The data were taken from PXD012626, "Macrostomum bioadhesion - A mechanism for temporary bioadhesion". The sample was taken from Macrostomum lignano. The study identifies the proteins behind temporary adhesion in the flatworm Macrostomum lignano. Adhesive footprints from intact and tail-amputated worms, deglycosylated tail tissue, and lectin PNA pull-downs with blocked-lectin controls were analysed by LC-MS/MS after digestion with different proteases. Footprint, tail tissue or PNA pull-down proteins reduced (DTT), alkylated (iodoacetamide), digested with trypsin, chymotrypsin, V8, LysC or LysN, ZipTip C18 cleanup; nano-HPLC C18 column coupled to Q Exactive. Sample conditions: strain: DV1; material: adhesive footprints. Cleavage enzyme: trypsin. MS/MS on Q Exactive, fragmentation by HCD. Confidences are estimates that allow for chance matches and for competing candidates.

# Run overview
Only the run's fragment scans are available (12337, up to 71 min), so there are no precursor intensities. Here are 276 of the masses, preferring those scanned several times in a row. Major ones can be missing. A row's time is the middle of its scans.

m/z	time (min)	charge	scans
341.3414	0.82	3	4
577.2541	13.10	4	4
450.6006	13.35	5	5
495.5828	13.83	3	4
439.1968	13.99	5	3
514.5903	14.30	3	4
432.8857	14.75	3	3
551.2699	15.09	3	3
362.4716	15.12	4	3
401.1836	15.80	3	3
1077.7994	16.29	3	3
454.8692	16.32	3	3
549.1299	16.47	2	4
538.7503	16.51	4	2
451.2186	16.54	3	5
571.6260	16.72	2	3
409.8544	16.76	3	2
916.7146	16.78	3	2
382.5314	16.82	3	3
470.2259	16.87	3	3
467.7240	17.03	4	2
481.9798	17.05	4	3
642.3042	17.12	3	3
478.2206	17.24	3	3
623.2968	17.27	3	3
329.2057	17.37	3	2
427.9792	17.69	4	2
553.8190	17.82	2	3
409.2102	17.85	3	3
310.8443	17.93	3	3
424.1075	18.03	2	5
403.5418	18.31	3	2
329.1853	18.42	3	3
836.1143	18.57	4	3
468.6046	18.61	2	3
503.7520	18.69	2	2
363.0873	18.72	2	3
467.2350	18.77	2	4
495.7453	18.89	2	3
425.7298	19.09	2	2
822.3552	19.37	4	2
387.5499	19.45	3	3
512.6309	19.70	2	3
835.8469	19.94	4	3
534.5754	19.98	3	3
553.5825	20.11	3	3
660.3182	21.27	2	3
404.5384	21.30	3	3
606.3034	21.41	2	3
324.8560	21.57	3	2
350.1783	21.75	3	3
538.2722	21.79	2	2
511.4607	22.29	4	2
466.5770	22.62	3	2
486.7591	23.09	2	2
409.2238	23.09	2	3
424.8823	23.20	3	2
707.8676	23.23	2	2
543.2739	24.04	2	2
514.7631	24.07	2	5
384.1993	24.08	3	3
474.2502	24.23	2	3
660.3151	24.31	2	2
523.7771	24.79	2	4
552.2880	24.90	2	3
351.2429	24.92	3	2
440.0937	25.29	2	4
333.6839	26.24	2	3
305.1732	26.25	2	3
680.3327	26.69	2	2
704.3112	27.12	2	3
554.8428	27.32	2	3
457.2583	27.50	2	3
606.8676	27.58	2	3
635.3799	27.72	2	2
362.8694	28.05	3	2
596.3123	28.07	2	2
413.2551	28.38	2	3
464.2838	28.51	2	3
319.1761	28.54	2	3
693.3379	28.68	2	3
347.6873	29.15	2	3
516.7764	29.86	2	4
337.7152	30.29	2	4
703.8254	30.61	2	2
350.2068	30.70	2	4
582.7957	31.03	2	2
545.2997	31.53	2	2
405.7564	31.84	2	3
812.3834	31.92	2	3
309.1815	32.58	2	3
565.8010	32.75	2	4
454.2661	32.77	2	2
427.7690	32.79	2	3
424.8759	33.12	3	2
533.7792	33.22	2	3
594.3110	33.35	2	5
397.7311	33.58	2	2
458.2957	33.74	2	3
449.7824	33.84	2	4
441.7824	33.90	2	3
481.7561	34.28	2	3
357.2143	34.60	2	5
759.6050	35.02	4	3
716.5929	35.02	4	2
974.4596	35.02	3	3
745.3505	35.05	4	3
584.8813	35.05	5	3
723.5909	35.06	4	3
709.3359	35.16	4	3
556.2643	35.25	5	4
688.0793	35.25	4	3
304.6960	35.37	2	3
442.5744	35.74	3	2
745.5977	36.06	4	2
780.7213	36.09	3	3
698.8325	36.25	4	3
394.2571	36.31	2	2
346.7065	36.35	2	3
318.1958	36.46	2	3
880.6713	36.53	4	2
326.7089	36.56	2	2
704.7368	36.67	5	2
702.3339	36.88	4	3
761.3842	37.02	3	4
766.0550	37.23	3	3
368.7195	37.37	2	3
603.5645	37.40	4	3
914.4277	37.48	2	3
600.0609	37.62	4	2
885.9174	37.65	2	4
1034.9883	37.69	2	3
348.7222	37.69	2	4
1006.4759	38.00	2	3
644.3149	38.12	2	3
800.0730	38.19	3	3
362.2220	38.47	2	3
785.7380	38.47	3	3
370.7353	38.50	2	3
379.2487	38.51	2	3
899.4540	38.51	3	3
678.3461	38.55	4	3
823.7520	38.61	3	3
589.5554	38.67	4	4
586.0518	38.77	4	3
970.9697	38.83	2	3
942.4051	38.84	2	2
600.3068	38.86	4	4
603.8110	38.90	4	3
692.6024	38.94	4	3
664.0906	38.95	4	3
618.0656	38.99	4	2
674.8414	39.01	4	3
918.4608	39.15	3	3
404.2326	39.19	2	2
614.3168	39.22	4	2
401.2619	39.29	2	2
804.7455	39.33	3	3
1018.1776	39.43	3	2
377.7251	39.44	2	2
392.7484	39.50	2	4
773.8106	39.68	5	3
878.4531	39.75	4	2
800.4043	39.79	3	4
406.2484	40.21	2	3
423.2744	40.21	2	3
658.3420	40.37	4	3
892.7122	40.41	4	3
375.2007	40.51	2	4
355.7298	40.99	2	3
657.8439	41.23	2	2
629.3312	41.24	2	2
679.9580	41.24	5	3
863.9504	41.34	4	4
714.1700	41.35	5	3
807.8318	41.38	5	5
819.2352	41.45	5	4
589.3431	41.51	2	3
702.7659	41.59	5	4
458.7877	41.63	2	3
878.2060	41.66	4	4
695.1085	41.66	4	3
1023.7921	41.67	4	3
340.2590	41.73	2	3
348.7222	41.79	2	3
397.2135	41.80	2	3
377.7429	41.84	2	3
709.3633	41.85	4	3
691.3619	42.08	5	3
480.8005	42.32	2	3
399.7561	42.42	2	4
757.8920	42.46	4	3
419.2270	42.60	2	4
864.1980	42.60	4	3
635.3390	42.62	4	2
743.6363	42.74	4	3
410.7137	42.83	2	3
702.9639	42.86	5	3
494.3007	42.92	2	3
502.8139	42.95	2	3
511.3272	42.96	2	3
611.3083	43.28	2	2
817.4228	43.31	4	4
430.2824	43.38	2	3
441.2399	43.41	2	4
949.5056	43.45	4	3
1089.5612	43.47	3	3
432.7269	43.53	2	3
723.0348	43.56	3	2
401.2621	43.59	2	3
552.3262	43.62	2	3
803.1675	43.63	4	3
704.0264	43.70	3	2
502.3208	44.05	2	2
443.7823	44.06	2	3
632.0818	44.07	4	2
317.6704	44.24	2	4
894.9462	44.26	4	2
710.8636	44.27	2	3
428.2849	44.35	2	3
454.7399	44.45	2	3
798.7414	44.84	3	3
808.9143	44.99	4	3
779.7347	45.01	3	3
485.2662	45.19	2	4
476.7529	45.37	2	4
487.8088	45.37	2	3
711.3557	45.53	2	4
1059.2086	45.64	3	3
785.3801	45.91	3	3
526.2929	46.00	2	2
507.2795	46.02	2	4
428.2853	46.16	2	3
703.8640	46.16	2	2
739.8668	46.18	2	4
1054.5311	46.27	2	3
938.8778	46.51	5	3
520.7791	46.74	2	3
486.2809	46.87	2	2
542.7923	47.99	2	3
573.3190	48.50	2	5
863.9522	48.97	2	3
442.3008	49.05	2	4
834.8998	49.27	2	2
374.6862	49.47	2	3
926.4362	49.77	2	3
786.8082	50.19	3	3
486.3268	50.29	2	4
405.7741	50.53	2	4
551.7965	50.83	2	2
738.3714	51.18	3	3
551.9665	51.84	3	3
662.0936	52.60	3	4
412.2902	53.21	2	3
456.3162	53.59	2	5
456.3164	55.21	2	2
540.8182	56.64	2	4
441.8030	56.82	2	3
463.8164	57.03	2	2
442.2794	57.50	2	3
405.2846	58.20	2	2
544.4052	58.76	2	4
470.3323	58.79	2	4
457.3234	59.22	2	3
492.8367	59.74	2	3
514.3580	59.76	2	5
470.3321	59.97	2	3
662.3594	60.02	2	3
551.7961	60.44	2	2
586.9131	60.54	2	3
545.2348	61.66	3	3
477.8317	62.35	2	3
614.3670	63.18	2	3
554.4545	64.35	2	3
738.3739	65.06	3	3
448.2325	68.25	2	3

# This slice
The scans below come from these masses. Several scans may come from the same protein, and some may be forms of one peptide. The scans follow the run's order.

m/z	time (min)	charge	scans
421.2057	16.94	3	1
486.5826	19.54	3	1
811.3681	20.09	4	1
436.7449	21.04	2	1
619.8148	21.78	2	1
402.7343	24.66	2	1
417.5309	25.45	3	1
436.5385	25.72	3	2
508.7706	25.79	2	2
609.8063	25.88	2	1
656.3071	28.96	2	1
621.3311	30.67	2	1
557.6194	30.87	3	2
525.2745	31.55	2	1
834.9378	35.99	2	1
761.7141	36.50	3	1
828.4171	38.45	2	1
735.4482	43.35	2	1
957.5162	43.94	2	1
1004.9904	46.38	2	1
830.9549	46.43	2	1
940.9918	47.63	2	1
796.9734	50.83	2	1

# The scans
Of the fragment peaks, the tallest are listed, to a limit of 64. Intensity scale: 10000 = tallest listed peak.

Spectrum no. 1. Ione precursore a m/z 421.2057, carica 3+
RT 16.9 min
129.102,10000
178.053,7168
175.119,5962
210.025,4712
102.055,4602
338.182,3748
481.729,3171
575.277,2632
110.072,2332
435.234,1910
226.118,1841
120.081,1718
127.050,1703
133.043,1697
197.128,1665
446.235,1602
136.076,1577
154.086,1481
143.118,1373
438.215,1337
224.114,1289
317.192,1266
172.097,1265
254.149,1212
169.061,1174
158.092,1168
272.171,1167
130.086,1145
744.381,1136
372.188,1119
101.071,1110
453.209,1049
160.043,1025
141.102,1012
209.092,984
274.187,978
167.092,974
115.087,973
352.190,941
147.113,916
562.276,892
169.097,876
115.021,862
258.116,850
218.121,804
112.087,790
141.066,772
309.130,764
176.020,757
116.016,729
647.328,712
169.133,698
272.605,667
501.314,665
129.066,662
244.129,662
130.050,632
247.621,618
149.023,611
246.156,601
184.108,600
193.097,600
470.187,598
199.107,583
Putative peptide: EGISGDKEEAAR
Match confidence: 99%
Other possibilities: -
Peak annotations:
102.055	a1+
112.087	imm(R-NH3)
158.092	y1-NH3+
169.061	b2-H2O+
175.119	y1+
246.156	y2+
317.192	y3+
352.190	y6++
438.215	y8++
446.235	y4+
481.729	y9++
575.277	y5+

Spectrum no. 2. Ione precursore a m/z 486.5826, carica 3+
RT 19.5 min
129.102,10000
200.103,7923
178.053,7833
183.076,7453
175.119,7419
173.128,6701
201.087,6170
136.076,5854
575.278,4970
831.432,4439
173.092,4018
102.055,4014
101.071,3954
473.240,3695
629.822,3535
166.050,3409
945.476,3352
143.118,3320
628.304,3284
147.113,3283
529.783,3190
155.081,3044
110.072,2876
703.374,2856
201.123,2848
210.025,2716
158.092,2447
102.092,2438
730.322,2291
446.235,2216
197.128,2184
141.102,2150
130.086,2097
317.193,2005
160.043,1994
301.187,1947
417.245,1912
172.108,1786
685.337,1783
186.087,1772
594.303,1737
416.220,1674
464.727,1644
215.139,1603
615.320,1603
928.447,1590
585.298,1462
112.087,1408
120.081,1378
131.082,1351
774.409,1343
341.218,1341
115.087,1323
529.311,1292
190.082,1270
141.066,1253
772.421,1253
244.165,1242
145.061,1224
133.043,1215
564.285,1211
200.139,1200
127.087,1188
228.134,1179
Putative peptide: AQAELNGAKEEAAR
Match confidence: 99%
Other possibilities: -
Peak annotations:
101.071	imm(Q)
102.055	imm(E)
112.087	imm(R-NH3)
158.092	y1-NH3+
172.108	a2+
175.119	y1+
183.076	b2-NH3+
200.103	b2+
317.193	y3+
416.220	y8++
446.235	y4+
464.727	y9-NH3++
473.240	y9++
529.783	y10++
575.278	y5+
585.298	y11-H2O++
594.303	y11++
629.822	y12++
685.337	y13-NH3++
703.374	y6+
774.409	y7+
831.432	y8+
928.447	y9-NH3+
945.476	y9+

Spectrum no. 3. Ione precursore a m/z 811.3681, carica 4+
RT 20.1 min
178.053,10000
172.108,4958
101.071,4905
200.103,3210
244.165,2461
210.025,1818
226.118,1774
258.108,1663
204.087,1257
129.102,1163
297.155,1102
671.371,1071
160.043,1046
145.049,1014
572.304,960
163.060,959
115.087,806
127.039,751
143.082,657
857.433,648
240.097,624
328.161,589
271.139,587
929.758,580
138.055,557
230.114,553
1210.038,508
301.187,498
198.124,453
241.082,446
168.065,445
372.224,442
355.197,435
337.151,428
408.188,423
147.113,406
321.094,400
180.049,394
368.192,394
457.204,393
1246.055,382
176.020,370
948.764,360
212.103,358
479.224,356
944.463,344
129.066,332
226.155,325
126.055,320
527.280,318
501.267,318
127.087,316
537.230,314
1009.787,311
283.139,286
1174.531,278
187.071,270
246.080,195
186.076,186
Putative peptide: [Carbamidomethyl]-AAQEPQAAASGDDKKEQEGESNSGEVAEQPK
Match confidence: 35%
Other possibilities: -
Peak annotations:
101.071	a1+
129.066	b1+
129.102	y1-H2O+
147.113	y1+
172.108	a2+
200.103	b2+
212.103	internal AAS-H2O
226.155	y2-H2O+
230.114	internal AAS
244.165	y2+
271.139	internal QAA
297.155	internal PQA
328.161	b3+
355.197	y3-NH3+
368.192	internal PQAA
372.224	y3+
457.204	b4+
501.267	y4+
537.230	b5-NH3+
572.304	y5+
671.371	y6+
857.433	y8+
944.463	y9+
1174.531	y22++
1210.038	y23++

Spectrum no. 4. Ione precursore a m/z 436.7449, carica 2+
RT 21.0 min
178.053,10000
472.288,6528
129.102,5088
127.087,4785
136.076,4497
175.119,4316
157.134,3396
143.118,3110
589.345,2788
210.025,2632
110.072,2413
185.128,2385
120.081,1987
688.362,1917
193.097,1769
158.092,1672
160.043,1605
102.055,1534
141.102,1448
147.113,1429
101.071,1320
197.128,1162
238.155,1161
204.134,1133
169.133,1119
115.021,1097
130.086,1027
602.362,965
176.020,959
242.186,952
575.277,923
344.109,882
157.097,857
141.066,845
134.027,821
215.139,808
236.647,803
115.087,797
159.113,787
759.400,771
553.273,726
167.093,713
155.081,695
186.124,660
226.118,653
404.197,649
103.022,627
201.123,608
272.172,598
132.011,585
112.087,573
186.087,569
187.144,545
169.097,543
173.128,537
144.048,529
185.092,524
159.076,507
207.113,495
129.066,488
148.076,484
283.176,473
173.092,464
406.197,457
Putative peptide: LATDPTVR
Match confidence: 90%
Other possibilities: -
Peak annotations:
112.087	imm(R-NH3)
157.134	a2+
158.092	y1-NH3+
175.119	y1+
185.128	b2+
236.647	y4++
472.288	y4+
688.362	y6+
759.400	y7+

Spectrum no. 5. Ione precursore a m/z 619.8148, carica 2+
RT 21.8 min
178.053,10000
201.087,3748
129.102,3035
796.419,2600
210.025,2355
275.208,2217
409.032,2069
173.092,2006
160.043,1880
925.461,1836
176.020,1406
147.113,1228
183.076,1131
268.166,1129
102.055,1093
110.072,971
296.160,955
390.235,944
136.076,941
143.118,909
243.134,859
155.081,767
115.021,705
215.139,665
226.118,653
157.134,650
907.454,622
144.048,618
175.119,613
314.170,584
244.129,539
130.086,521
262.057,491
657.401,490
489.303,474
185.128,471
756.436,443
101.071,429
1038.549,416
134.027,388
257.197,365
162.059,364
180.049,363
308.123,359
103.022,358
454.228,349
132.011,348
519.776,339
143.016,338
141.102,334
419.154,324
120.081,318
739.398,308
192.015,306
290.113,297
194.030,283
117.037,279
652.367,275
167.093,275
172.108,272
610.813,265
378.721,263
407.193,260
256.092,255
Putative peptide: EAIEGSYVDKK
Match confidence: 99%
Other possibilities: -
Peak annotations:
102.055	a1+
129.102	y1-H2O+
130.086	y1-NH3+
136.076	imm(Y)
147.113	y1+
173.092	a2+
183.076	b2-H2O+
201.087	b2+
257.197	y2-H2O+
275.208	y2+
290.113	internal GSY-H2O
296.160	b3-H2O+
308.123	internal GSY
314.170	b3+
390.235	y3+
407.193	internal GSYV
454.228	y8-H2O++
489.303	y4+
519.776	y9++
610.813	p-H2O++
652.367	y5+
739.398	y6+
796.419	y7+
907.454	y8-H2O+
925.461	y8+
1038.549	y9+

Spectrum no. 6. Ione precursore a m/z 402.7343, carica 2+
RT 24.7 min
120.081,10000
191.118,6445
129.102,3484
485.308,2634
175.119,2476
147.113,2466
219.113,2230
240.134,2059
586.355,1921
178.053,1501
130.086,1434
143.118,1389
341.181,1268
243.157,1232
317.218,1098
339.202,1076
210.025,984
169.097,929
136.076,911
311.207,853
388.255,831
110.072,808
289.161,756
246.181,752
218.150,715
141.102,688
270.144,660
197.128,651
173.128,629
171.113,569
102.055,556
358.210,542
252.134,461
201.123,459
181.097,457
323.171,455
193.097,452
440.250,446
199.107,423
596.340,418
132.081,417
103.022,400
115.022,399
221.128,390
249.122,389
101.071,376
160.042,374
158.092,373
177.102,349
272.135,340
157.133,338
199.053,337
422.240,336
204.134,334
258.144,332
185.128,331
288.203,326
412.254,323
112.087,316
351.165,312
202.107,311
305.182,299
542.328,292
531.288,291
Putative peptide: AFTPAAVK
Match confidence: 99%
Other possibilities: -
Peak annotations:
120.081	imm(F)
129.102	y1-H2O+
130.086	y1-NH3+
141.102	internal PA-CO
143.118	internal AV-CO
147.113	y1+
169.097	internal PA
171.113	internal AV
181.097	internal TP-H2O
191.118	a2+
199.107	internal TP
219.113	b2+
221.128	internal FT-CO
240.134	internal PAA
243.157	y5++
246.181	y2+
249.122	internal FT
252.134	internal TPA-H2O
270.144	internal TPA
317.218	y3+
339.202	internal PAAV
341.181	internal TPAA
358.210	y7-H2O++
388.255	y4+
485.308	y5+
586.355	y6+

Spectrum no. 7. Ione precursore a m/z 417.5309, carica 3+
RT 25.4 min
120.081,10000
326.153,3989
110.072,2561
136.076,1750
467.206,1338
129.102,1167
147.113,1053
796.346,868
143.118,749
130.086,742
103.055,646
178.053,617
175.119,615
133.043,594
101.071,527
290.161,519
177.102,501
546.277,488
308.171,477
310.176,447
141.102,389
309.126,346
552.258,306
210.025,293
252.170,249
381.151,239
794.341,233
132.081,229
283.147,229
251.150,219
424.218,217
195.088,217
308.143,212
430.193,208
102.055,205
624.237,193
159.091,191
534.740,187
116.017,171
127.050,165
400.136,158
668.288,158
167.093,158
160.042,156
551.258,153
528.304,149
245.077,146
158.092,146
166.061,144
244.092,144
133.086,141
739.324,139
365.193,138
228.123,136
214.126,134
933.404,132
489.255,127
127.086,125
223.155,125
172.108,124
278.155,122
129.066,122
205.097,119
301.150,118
Putative peptide: FGLHGADENYK
Match confidence: 99%
Other possibilities: -
Peak annotations:
101.071	internal GA-CO
102.055	imm(E)
110.072	imm(H)
120.081	imm(F)
129.066	internal GA
129.102	y1-H2O+
130.086	y1-NH3+
136.076	imm(Y)
147.113	y1+
167.093	internal HG-CO
177.102	a2+
195.088	internal HG
205.097	b2+
223.155	internal LH-CO
228.123	b4++
244.092	internal EN
245.077	internal DE
251.150	internal LH
283.147	b6-H2O++
308.171	internal GLH
310.176	y2+
365.193	internal GLHG
381.151	internal HGAD
424.218	y3+
467.206	y8++
552.258	y10++
668.288	y5+
739.324	y6+
796.346	y7+
933.404	y8+

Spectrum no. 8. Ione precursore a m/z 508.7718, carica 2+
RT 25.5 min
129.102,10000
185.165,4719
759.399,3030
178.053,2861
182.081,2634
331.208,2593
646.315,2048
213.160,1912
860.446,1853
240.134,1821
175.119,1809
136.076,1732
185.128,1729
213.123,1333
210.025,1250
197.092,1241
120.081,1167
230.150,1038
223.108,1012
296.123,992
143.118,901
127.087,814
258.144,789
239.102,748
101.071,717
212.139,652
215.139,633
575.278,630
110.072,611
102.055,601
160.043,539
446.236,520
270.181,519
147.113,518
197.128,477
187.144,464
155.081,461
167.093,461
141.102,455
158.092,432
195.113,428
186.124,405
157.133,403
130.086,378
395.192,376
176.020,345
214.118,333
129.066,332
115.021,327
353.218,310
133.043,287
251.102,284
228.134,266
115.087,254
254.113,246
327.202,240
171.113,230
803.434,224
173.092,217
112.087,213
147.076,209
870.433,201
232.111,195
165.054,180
Putative peptide: [Carbamidomethyl]-VTLAEDGVR
Match confidence: 85%
Other possibilities: -
Peak annotations:
102.055	imm(E)
112.087	imm(R-NH3)
129.102	a1+
157.133	internal LA-CO
158.092	y1-NH3+
175.119	y1+
185.128	internal LA
187.144	internal TL-CO
197.128	internal TL-H2O
215.139	internal TL
230.150	a2+
240.134	b2-H2O+
258.144	b2+
331.208	y3+
353.218	b3-H2O+
446.236	y4+
575.278	y5+
646.315	y6+
759.399	y7+
860.446	y8+

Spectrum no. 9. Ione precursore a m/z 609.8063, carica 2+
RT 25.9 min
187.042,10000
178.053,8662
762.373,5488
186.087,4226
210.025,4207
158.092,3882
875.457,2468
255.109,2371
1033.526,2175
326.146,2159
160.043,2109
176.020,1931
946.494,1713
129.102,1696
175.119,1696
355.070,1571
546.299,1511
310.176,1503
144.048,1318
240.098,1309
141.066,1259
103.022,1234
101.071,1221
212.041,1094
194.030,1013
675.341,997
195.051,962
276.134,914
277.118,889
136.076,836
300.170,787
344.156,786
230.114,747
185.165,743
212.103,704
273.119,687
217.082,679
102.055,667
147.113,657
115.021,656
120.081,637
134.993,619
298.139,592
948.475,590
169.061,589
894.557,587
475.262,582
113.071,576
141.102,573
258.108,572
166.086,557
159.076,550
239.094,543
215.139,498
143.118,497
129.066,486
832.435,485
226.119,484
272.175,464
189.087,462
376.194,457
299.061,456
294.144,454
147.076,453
Putative peptide: NASAISEAVNSR
Match confidence: 99%
Other possibilities: -
Peak annotations:
102.055	imm(E)
158.092	a2+
169.061	b2-NH3+
175.119	y1+
186.087	b2+
212.103	internal ASA-H2O
230.114	internal ASA
255.109	b3-H2O+
273.119	b3+
326.146	b4-H2O+
344.156	b4+
376.194	y3+
475.262	y4+
546.299	y5+
675.341	y6+
762.373	y7+
875.457	y8+
946.494	y9+
1033.526	y10+

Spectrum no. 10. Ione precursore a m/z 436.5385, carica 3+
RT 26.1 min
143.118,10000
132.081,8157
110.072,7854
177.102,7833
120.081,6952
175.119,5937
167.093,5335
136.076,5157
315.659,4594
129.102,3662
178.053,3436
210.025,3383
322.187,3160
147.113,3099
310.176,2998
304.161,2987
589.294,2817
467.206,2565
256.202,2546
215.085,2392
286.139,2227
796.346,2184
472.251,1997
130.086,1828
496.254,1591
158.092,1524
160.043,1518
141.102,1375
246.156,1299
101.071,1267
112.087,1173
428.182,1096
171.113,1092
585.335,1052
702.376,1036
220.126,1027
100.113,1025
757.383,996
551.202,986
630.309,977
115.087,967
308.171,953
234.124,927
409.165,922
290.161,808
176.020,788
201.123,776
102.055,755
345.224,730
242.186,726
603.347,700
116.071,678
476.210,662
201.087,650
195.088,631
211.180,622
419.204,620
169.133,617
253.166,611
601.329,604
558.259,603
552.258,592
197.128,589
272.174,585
Compared with scan 7, the neutral mass is about 57.02 Da heavier. Recurring here: scan 7's y1+, y2+, y7+, y8++ and y10++.
Putative peptide: GFGLHGADENYK
Match confidence: 85%
Other possibilities: -
Peak annotations:
102.055	imm(E)
110.072	imm(H)
120.081	imm(F)
129.102	y1-H2O+
130.086	y1-NH3+
136.076	imm(Y)
147.113	y1+
177.102	a2+
234.124	a3+
308.171	internal GLH
310.176	y2+
467.206	y8++
552.258	y10++
796.346	y7+

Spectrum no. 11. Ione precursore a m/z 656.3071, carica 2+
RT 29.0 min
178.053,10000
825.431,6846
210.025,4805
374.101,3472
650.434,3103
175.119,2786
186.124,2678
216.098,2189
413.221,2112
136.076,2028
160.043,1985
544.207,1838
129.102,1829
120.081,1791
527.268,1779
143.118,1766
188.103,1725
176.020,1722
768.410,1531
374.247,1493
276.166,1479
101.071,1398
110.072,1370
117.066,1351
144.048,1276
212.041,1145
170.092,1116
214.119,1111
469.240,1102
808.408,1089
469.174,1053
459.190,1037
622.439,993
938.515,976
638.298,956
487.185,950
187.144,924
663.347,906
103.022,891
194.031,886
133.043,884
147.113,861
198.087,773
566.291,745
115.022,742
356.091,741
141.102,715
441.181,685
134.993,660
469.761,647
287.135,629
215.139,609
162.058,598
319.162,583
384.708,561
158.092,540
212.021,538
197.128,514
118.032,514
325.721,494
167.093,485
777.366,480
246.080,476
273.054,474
Putative peptide: C[Pyro-carbamidomethyl]ETLGLQNHTR
Match confidence: 75%
Other possibilities: -
Peak annotations:
101.071	imm(Q)
110.072	imm(H)
158.092	y1-NH3+
175.119	y1+
273.054	b2+
276.166	y2+
319.162	y5-H2O++
356.091	b3-H2O+
374.101	b3+
384.708	y6++
413.221	y3+
459.190	a4+
469.174	b4-H2O+
469.761	y8++
487.185	b4+
527.268	y4+
544.207	b5+
638.298	y5-NH3+
768.410	y6+
808.408	y7-NH3+
825.431	y7+
938.515	y8+

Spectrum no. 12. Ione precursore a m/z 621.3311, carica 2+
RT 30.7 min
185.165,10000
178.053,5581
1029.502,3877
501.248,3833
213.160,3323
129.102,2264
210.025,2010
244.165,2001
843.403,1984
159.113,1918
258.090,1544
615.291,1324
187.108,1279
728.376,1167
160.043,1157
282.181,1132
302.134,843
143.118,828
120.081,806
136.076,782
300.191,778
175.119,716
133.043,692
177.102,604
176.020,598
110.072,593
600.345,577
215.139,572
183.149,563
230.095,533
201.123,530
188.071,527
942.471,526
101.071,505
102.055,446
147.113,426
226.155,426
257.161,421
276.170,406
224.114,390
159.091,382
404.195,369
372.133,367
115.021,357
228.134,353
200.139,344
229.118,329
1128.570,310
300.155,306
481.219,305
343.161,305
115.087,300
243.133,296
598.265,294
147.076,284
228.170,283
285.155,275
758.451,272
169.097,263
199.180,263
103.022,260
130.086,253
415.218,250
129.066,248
Putative peptide: IVSVDINPC[Carbamidomethyl]PK
Match confidence: 99%
Other possibilities: -
Peak annotations:
129.102	y1-H2O+
130.086	y1-NH3+
133.043	imm(C(cam))
147.113	y1+
159.113	internal VS-CO
169.097	internal VS-H2O
185.165	a2+
187.108	internal VS
200.139	internal IN-CO
201.123	internal DI-CO
213.160	b2+
226.155	y2-H2O+
228.134	internal IN
229.118	internal DI
230.095	internal PC[Carbamidomethyl]-CO
244.165	y2+
258.090	internal PC[Carbamidomethyl]
282.181	b3-H2O+
300.191	b3+
302.134	internal SVD
343.161	internal DIN
372.133	internal NPC[Carbamidomethyl]
404.195	y3+
415.218	internal SVDI
501.248	y4+
598.265	y5-NH3+
615.291	y5+
728.376	y6+
843.403	y7+
942.471	y8+
1029.502	y9+
1128.570	y10+

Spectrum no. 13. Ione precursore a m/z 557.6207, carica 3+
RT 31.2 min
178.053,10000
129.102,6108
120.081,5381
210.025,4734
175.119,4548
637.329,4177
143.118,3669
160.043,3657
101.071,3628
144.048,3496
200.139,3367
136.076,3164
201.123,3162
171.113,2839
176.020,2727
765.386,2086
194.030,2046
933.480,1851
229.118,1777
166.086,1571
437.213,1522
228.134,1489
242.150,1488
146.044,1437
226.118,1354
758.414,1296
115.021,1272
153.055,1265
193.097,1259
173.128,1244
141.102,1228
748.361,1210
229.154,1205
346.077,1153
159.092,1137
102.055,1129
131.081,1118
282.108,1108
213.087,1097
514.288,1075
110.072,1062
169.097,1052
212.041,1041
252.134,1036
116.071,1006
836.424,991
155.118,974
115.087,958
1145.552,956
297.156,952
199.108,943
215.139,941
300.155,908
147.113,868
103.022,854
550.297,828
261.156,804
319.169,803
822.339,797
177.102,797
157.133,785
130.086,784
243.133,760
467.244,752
Putative peptide: TPQAKPDPAQSLFDR
Match confidence: 99%
Other possibilities: -
Peak annotations:
101.071	imm(Q)
120.081	imm(F)
171.113	a2+
175.119	y1+
199.108	b2+
297.156	internal PQA
319.169	y5++
437.213	y3+
467.244	y8++
550.297	y4+
637.329	y5+
748.361	y6-NH3+
765.386	y6+
836.424	y7+
933.480	y8+
1145.552	y10+

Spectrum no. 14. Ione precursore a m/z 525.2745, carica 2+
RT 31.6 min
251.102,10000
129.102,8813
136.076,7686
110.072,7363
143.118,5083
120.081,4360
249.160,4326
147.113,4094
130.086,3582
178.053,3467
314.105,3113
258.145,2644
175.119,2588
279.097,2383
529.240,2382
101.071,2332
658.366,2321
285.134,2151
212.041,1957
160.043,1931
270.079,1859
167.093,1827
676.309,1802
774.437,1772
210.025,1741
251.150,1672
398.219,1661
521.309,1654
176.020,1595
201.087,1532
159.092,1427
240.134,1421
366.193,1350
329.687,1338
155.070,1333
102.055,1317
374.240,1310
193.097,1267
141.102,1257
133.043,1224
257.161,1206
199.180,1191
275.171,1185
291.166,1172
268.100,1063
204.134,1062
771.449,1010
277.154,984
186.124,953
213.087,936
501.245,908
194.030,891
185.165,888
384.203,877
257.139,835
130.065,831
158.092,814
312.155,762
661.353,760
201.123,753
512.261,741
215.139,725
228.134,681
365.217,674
Putative peptide: DYLHFVQK
Match confidence: 99%
Other possibilities: -
Peak annotations:
101.071	imm(Q)
110.072	imm(H)
120.081	imm(F)
129.102	y1-H2O+
130.086	y1-NH3+
136.076	imm(Y)
147.113	y1+
228.134	internal VQ
249.160	internal YL-CO
251.102	a2+
251.150	internal LH
257.139	internal HF-CO
257.161	y2-H2O+
258.145	y2-NH3+
275.171	y2+
277.154	internal YL
279.097	b2+
285.134	internal HF
329.687	y5++
374.240	y3+
384.203	internal HFV
398.219	internal LHF
501.245	a4+
512.261	internal HFVQ
521.309	y4+
529.240	b4+
658.366	y5+
676.309	b5+
771.449	y6+

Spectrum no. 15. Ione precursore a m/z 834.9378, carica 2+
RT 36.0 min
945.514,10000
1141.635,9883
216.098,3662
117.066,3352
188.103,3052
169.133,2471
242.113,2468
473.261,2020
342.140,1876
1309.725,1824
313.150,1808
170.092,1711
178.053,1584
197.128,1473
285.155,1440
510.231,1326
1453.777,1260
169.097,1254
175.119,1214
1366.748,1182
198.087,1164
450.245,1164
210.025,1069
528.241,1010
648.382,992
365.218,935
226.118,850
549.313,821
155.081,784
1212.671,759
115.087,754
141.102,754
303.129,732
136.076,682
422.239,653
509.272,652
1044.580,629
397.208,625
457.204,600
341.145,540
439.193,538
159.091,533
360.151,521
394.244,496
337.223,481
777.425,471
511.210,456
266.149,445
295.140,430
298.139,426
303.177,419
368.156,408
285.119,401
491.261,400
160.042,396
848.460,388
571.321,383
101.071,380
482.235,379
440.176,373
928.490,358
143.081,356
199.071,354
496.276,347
Putative peptide: [Carbamidomethyl]-SASGPAPVPAEVVFQR
Match confidence: 60%
Other possibilities: -
Peak annotations:
101.071	imm(Q)
117.066	a1+
141.102	internal PA-CO
155.081	internal GP
169.097	internal PA
169.133	internal PV-CO
175.119	y1+
188.103	a2+
197.128	internal PV
198.087	b2-H2O+
216.098	b2+
226.118	internal GPA
242.113	internal SGP
266.149	internal PAP
285.119	b3-H2O+
298.139	internal PAE
303.129	b3+
303.177	y2+
313.150	internal ASGP
342.140	b4-H2O+
360.151	b4+
365.218	internal PAPV
397.208	internal VPAE
439.193	b5-H2O+
450.245	y3+
457.204	b5+
473.261	y8++
496.276	internal PAEVV
510.231	b6-H2O+
528.241	b6+
549.313	y4+
571.321	y10++
648.382	y5+
777.425	y6+
848.460	y7+
928.490	y8-NH3+
945.514	y8+
1044.580	y9+
1141.635	y10+
1212.671	y11+
1309.725	y12+
1366.748	y13+
1453.777	y14+

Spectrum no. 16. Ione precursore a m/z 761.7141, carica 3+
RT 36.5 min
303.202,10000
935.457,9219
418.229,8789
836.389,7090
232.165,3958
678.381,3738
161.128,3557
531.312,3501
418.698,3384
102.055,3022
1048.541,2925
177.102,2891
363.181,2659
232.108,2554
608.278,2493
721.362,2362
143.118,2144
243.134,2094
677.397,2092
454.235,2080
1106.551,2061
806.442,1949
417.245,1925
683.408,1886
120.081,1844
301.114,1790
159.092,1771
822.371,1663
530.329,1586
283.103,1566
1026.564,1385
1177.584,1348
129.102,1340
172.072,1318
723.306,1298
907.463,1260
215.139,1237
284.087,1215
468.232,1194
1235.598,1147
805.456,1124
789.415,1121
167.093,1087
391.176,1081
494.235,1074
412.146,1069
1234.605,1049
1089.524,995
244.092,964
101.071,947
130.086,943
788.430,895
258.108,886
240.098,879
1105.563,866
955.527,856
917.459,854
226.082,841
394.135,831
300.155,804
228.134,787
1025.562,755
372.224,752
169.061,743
Putative peptide: unassigned

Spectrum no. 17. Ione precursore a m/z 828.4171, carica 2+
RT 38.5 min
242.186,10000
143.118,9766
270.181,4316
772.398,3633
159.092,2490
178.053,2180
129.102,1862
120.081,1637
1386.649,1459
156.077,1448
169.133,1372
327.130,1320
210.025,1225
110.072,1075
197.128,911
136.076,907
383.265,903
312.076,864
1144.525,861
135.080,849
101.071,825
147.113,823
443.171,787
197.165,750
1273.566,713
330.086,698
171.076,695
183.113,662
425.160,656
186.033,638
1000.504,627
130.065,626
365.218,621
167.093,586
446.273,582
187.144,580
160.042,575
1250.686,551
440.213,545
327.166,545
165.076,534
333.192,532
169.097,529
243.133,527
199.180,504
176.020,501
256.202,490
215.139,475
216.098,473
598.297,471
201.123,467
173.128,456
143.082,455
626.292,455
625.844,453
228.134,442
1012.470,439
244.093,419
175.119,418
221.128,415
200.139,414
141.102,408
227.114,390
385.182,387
Putative peptide: [Carbamidomethyl]-LVLEDQEPGGDLWK
Match confidence: 65%
Other possibilities: -
Peak annotations:
101.071	imm(Q)
129.102	y1-H2O+
143.118	a1+
147.113	y1+
159.092	imm(W)
215.139	internal LE-CO
216.098	internal DQ-CO
242.186	a2+
243.133	internal LE
244.093	internal DQ
270.181	b2+
327.130	internal PGGD
333.192	y2+
383.265	b3+
440.213	internal PGGDL
446.273	y3+
626.292	internal PGGDLW
772.398	y7+
1012.470	y9-NH3+
1144.525	y10+
1273.566	y11+
1386.649	y12+

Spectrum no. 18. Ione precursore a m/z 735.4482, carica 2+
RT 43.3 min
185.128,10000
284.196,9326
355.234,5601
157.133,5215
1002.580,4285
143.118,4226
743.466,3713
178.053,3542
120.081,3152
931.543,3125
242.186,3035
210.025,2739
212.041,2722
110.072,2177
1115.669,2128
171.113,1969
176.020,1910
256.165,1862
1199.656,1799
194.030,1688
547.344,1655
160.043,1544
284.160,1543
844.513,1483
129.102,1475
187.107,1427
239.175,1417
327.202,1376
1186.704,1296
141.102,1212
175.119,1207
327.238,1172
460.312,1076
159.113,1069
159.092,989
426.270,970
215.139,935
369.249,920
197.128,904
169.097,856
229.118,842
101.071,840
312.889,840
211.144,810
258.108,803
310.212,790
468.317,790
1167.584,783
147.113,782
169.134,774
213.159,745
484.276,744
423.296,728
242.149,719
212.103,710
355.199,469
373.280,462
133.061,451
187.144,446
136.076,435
Putative peptide: AIVALASTPVSSLLK
Match confidence: 99%
Other possibilities: -
Peak annotations:
129.102	y1-H2O+
143.118	internal VA-CO
147.113	y1+
157.133	a2+
159.113	internal VS-CO
169.097	internal VS-H2O
169.134	internal PV-CO
171.113	internal VA
185.128	b2+
187.107	internal VS
197.128	internal PV
213.159	internal IV
242.186	y2-H2O+
256.165	internal ALA
284.160	internal PVS
284.196	b3+
327.238	a4+
355.234	b4+
373.280	y3+
460.312	y4+
468.317	b5+
484.276	internal PVSSL
547.344	y5+
743.466	y7+
844.513	y8+
931.543	y9+
1002.580	y10+
1115.669	y11+
1186.704	y12+

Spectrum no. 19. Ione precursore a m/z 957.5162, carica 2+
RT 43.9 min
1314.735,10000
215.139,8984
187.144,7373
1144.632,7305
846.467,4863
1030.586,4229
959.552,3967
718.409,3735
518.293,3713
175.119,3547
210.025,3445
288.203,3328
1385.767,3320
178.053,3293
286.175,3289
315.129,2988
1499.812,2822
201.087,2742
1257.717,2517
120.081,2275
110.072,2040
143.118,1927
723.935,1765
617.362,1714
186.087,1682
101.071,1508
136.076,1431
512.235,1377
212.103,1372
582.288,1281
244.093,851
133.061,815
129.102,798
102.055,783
Putative peptide: TLAENAGLNAIQTVTELR
Match confidence: 99%
Other possibilities: -
Peak annotations:
101.071	imm(Q)
102.055	imm(E)
175.119	y1+
186.087	internal NA
187.144	a2+
201.087	internal AE
215.139	b2+
244.093	internal EN
286.175	b3+
288.203	y2+
315.129	internal AEN
512.235	b5-NH3+
518.293	y4+
582.288	b6-H2O+
617.362	y5+
718.409	y6+
846.467	y7+
959.552	y8+
1030.586	y9+
1144.632	y10+
1257.717	y11+
1314.735	y12+
1385.767	y13+
1499.812	y14+

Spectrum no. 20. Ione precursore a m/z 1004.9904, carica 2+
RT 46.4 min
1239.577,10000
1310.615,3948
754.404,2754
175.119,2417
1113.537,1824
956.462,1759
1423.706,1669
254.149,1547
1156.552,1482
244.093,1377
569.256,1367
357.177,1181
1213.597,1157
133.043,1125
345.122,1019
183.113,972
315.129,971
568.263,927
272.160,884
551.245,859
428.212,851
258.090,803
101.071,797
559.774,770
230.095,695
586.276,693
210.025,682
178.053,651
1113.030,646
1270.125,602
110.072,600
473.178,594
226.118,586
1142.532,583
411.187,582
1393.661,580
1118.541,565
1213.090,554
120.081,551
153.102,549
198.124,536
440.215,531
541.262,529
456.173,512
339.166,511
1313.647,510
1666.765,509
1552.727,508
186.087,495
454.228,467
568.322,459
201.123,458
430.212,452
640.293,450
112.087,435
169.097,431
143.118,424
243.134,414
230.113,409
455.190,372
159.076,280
Putative peptide: LSAANELAPADSDWFFVR
Match confidence: 99%
Other possibilities: -
Peak annotations:
112.087	imm(R-NH3)
120.081	imm(F)
159.076	internal SA
169.097	internal AP
175.119	y1+
183.113	b2-H2O+
186.087	internal AN
201.123	b2+
230.113	internal SAA
243.134	internal EL
244.093	internal NE
254.149	b3-H2O+
272.160	b3+
315.129	internal ANE
339.166	internal NEL-H2O
357.177	internal NEL
428.212	internal ANEL
440.215	b5-NH3+
568.322	y4+
569.256	b6-NH3+
586.276	b6+
754.404	y5+
956.462	y7+
1142.532	y9+
1239.577	y10+
1310.615	y11+
1423.706	y12+
1552.727	y13+

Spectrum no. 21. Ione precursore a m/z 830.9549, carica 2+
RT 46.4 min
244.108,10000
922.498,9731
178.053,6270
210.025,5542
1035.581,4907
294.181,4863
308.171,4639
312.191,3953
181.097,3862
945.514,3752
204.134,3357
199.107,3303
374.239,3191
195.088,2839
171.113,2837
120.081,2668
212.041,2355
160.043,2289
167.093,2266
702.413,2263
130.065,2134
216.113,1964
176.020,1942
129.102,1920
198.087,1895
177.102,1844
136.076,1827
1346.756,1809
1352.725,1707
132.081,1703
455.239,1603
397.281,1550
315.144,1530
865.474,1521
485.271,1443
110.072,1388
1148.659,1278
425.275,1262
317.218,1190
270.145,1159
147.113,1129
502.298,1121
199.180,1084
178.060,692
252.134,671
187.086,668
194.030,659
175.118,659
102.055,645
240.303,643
Putative peptide: GWAPTLIGYSLQGLGK
Match confidence: 99%
Other possibilities: -
Peak annotations:
129.102	y1-H2O+
136.076	imm(Y)
147.113	y1+
204.134	y2+
216.113	a2+
244.108	b2+
252.134	internal APT-H2O
270.145	internal APT
294.181	internal PTL-H2O
312.191	internal PTL
315.144	b3+
317.218	y3+
374.239	y4+
425.275	internal PTLI
485.271	y5-NH3+
502.298	y5+
702.413	y7+
865.474	y8+
922.498	y9+
1035.581	y10+
1148.659	y11+
1346.756	y13+

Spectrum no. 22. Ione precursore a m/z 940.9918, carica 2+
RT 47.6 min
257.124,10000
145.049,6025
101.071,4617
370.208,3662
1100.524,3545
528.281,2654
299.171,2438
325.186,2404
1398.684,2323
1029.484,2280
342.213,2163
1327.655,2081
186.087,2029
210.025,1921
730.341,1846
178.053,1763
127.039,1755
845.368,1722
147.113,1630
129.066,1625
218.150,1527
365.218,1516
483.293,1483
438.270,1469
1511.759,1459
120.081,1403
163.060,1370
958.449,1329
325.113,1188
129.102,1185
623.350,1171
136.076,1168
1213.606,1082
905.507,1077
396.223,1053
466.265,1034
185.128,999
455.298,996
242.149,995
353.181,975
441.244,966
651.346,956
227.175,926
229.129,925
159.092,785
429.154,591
Putative peptide: AGQILANLAALDSDYFAK
Match confidence: 99%
Other possibilities: -
Peak annotations:
101.071	a2+
120.081	imm(F)
129.066	b2+
129.102	y1-H2O+
136.076	imm(Y)
147.113	y1+
185.128	internal LA
186.087	internal GQ
218.150	y2+
227.175	internal IL
229.129	a3+
242.149	internal QI
257.124	b3+
299.171	internal GQI
342.213	a4+
353.181	b4-NH3+
365.218	y3+
370.208	b4+
455.298	a5+
466.265	b5-NH3+
483.293	b5+
528.281	y4+
651.346	b7-NH3+
730.341	y6+
845.368	y7+
958.449	y8+
1029.484	y9+
1100.524	y10+
1213.606	y11+
1327.655	y12+
1398.684	y13+

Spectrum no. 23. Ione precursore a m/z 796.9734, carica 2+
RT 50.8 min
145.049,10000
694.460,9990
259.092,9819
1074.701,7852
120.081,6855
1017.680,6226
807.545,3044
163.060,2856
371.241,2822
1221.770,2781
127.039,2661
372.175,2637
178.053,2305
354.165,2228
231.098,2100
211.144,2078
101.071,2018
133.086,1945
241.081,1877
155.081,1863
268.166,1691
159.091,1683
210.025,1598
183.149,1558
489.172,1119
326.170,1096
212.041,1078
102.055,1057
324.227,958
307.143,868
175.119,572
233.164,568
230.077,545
Putative peptide: EELFGPILPILPVR
Match confidence: 99%
Other possibilities: -
Peak annotations:
102.055	a1+
120.081	imm(F)
155.081	internal GP
175.119	y1+
183.149	internal PI-CO
211.144	internal PI
231.098	a2+
241.081	b2-H2O+
259.092	b2+
268.166	internal GPI
324.227	internal PIL
354.165	b3-H2O+
371.241	y3+
372.175	b3+
694.460	y6+
807.545	y7+
1017.680	y9+
1074.701	y10+
1221.770	y11+

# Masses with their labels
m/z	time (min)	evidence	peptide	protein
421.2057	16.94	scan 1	EGISGDKEEAAR	Uncharacterized protein (A0A267GDZ2)
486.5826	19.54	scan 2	AQAELNGAKEEAAR	Uncharacterized protein (A0A267GDZ2)
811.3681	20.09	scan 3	[Carbamidomethyl]-AAQEPQAAASGDDKKEQEGESNSGEVAEQPK (only a guess)	Death-associated protein 1 (A0A1I8HH18), if the peptide is right
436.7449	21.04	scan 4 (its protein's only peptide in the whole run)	LATDPTVR	Sulfotransferase domain-containing protein (A0A267GQZ9) (rests on one peptide)
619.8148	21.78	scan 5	EAIEGSYVDKK	Small ribosomal subunit protein uS17 (A0A267DMY8)
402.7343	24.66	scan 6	AFTPAAVK	Death-associated protein 1 (A0A1I8HH18)
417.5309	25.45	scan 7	FGLHGADENYK	Fibrinogen C-terminal domain-containing protein (A0A267EW76)
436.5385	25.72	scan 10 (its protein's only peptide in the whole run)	GFGLHGADENYK	Fibrinogen C-terminal domain-containing protein (A0A267H5G7) (rests on one peptide)
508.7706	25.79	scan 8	[Carbamidomethyl]-VTLAEDGVR	Phosphate carrier protein, mitochondrial (A0A1I8IM90)
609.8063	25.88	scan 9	NASAISEAVNSR	Uncharacterized protein (A0A267EGB1)
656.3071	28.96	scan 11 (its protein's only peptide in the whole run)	C[Pyro-carbamidomethyl]ETLGLQNHTR (uncertain)	Uncharacterized protein (A0A267FSM9), if the peptide is right (rests on one peptide)
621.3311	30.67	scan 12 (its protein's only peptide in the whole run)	IVSVDINPC[Carbamidomethyl]PK	MD-2-related lipid-recognition domain-containing protein (A0A267FV31) (rests on one peptide)
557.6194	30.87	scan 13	TPQAKPDPAQSLFDR	Uncharacterized protein (A0A267GZT8)
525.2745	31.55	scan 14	DYLHFVQK	Small ribosomal subunit protein uS17 (A0A267DMY8)
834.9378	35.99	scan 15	[Carbamidomethyl]-SASGPAPVPAEVVFQR (uncertain)	Fibrinogen C-terminal domain-containing protein (A0A267EW76), if the peptide is right
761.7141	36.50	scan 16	unknown	-
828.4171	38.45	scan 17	[Carbamidomethyl]-LVLEDQEPGGDLWK (uncertain)	Fibrinogen C-terminal domain-containing protein (A0A267EW76), if the peptide is right
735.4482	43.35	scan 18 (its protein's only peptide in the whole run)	AIVALASTPVSSLLK	Dehydrogenase/reductase SDR family member 1 (A0A1I8H8A4) (rests on one peptide)
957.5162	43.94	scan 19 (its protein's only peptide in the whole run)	TLAENAGLNAIQTVTELR	T-complex protein 1 subunit delta (A0A1I8G011) (rests on one peptide)
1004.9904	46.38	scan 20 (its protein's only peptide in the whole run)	LSAANELAPADSDWFFVR	Small ribosomal subunit protein eS19 (A0A1I8GDP5) (rests on one peptide)
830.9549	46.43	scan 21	GWAPTLIGYSLQGLGK	Phosphate carrier protein, mitochondrial (A0A1I8IM90)
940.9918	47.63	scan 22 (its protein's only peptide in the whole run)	AGQILANLAALDSDYFAK	acetyl-CoA C-acyltransferase (A0A267DFU4) (rests on one peptide)
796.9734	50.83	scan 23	EELFGPILPILPVR	Uncharacterized protein (A0A267EGB1)

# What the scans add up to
- Scans 1 and 2: 2 peptides of Uncharacterized protein (BOX15_Mlig018399g1, A0A267GDZ2). These scans cover residues 693-718 of its 1115 residues.
- Scans 5 and 14: 2 peptides of Small ribosomal subunit protein uS17 (BOX15_Mlig014973g1, A0A267DMY8). These scans cover residues 44-54 and 86-93 of its 155 residues.
- Scans 8 and 21: 2 peptides of Phosphate carrier protein, mitochondrial (A0A1I8IM90). These scans cover residues 217-225 and 230-245 of its 1106 residues.
- Scans 9 and 23: 2 peptides of Uncharacterized protein (BOX15_Mlig023123g1, A0A267EGB1). These scans cover residues 336-349 and 436-447 of its 481 residues.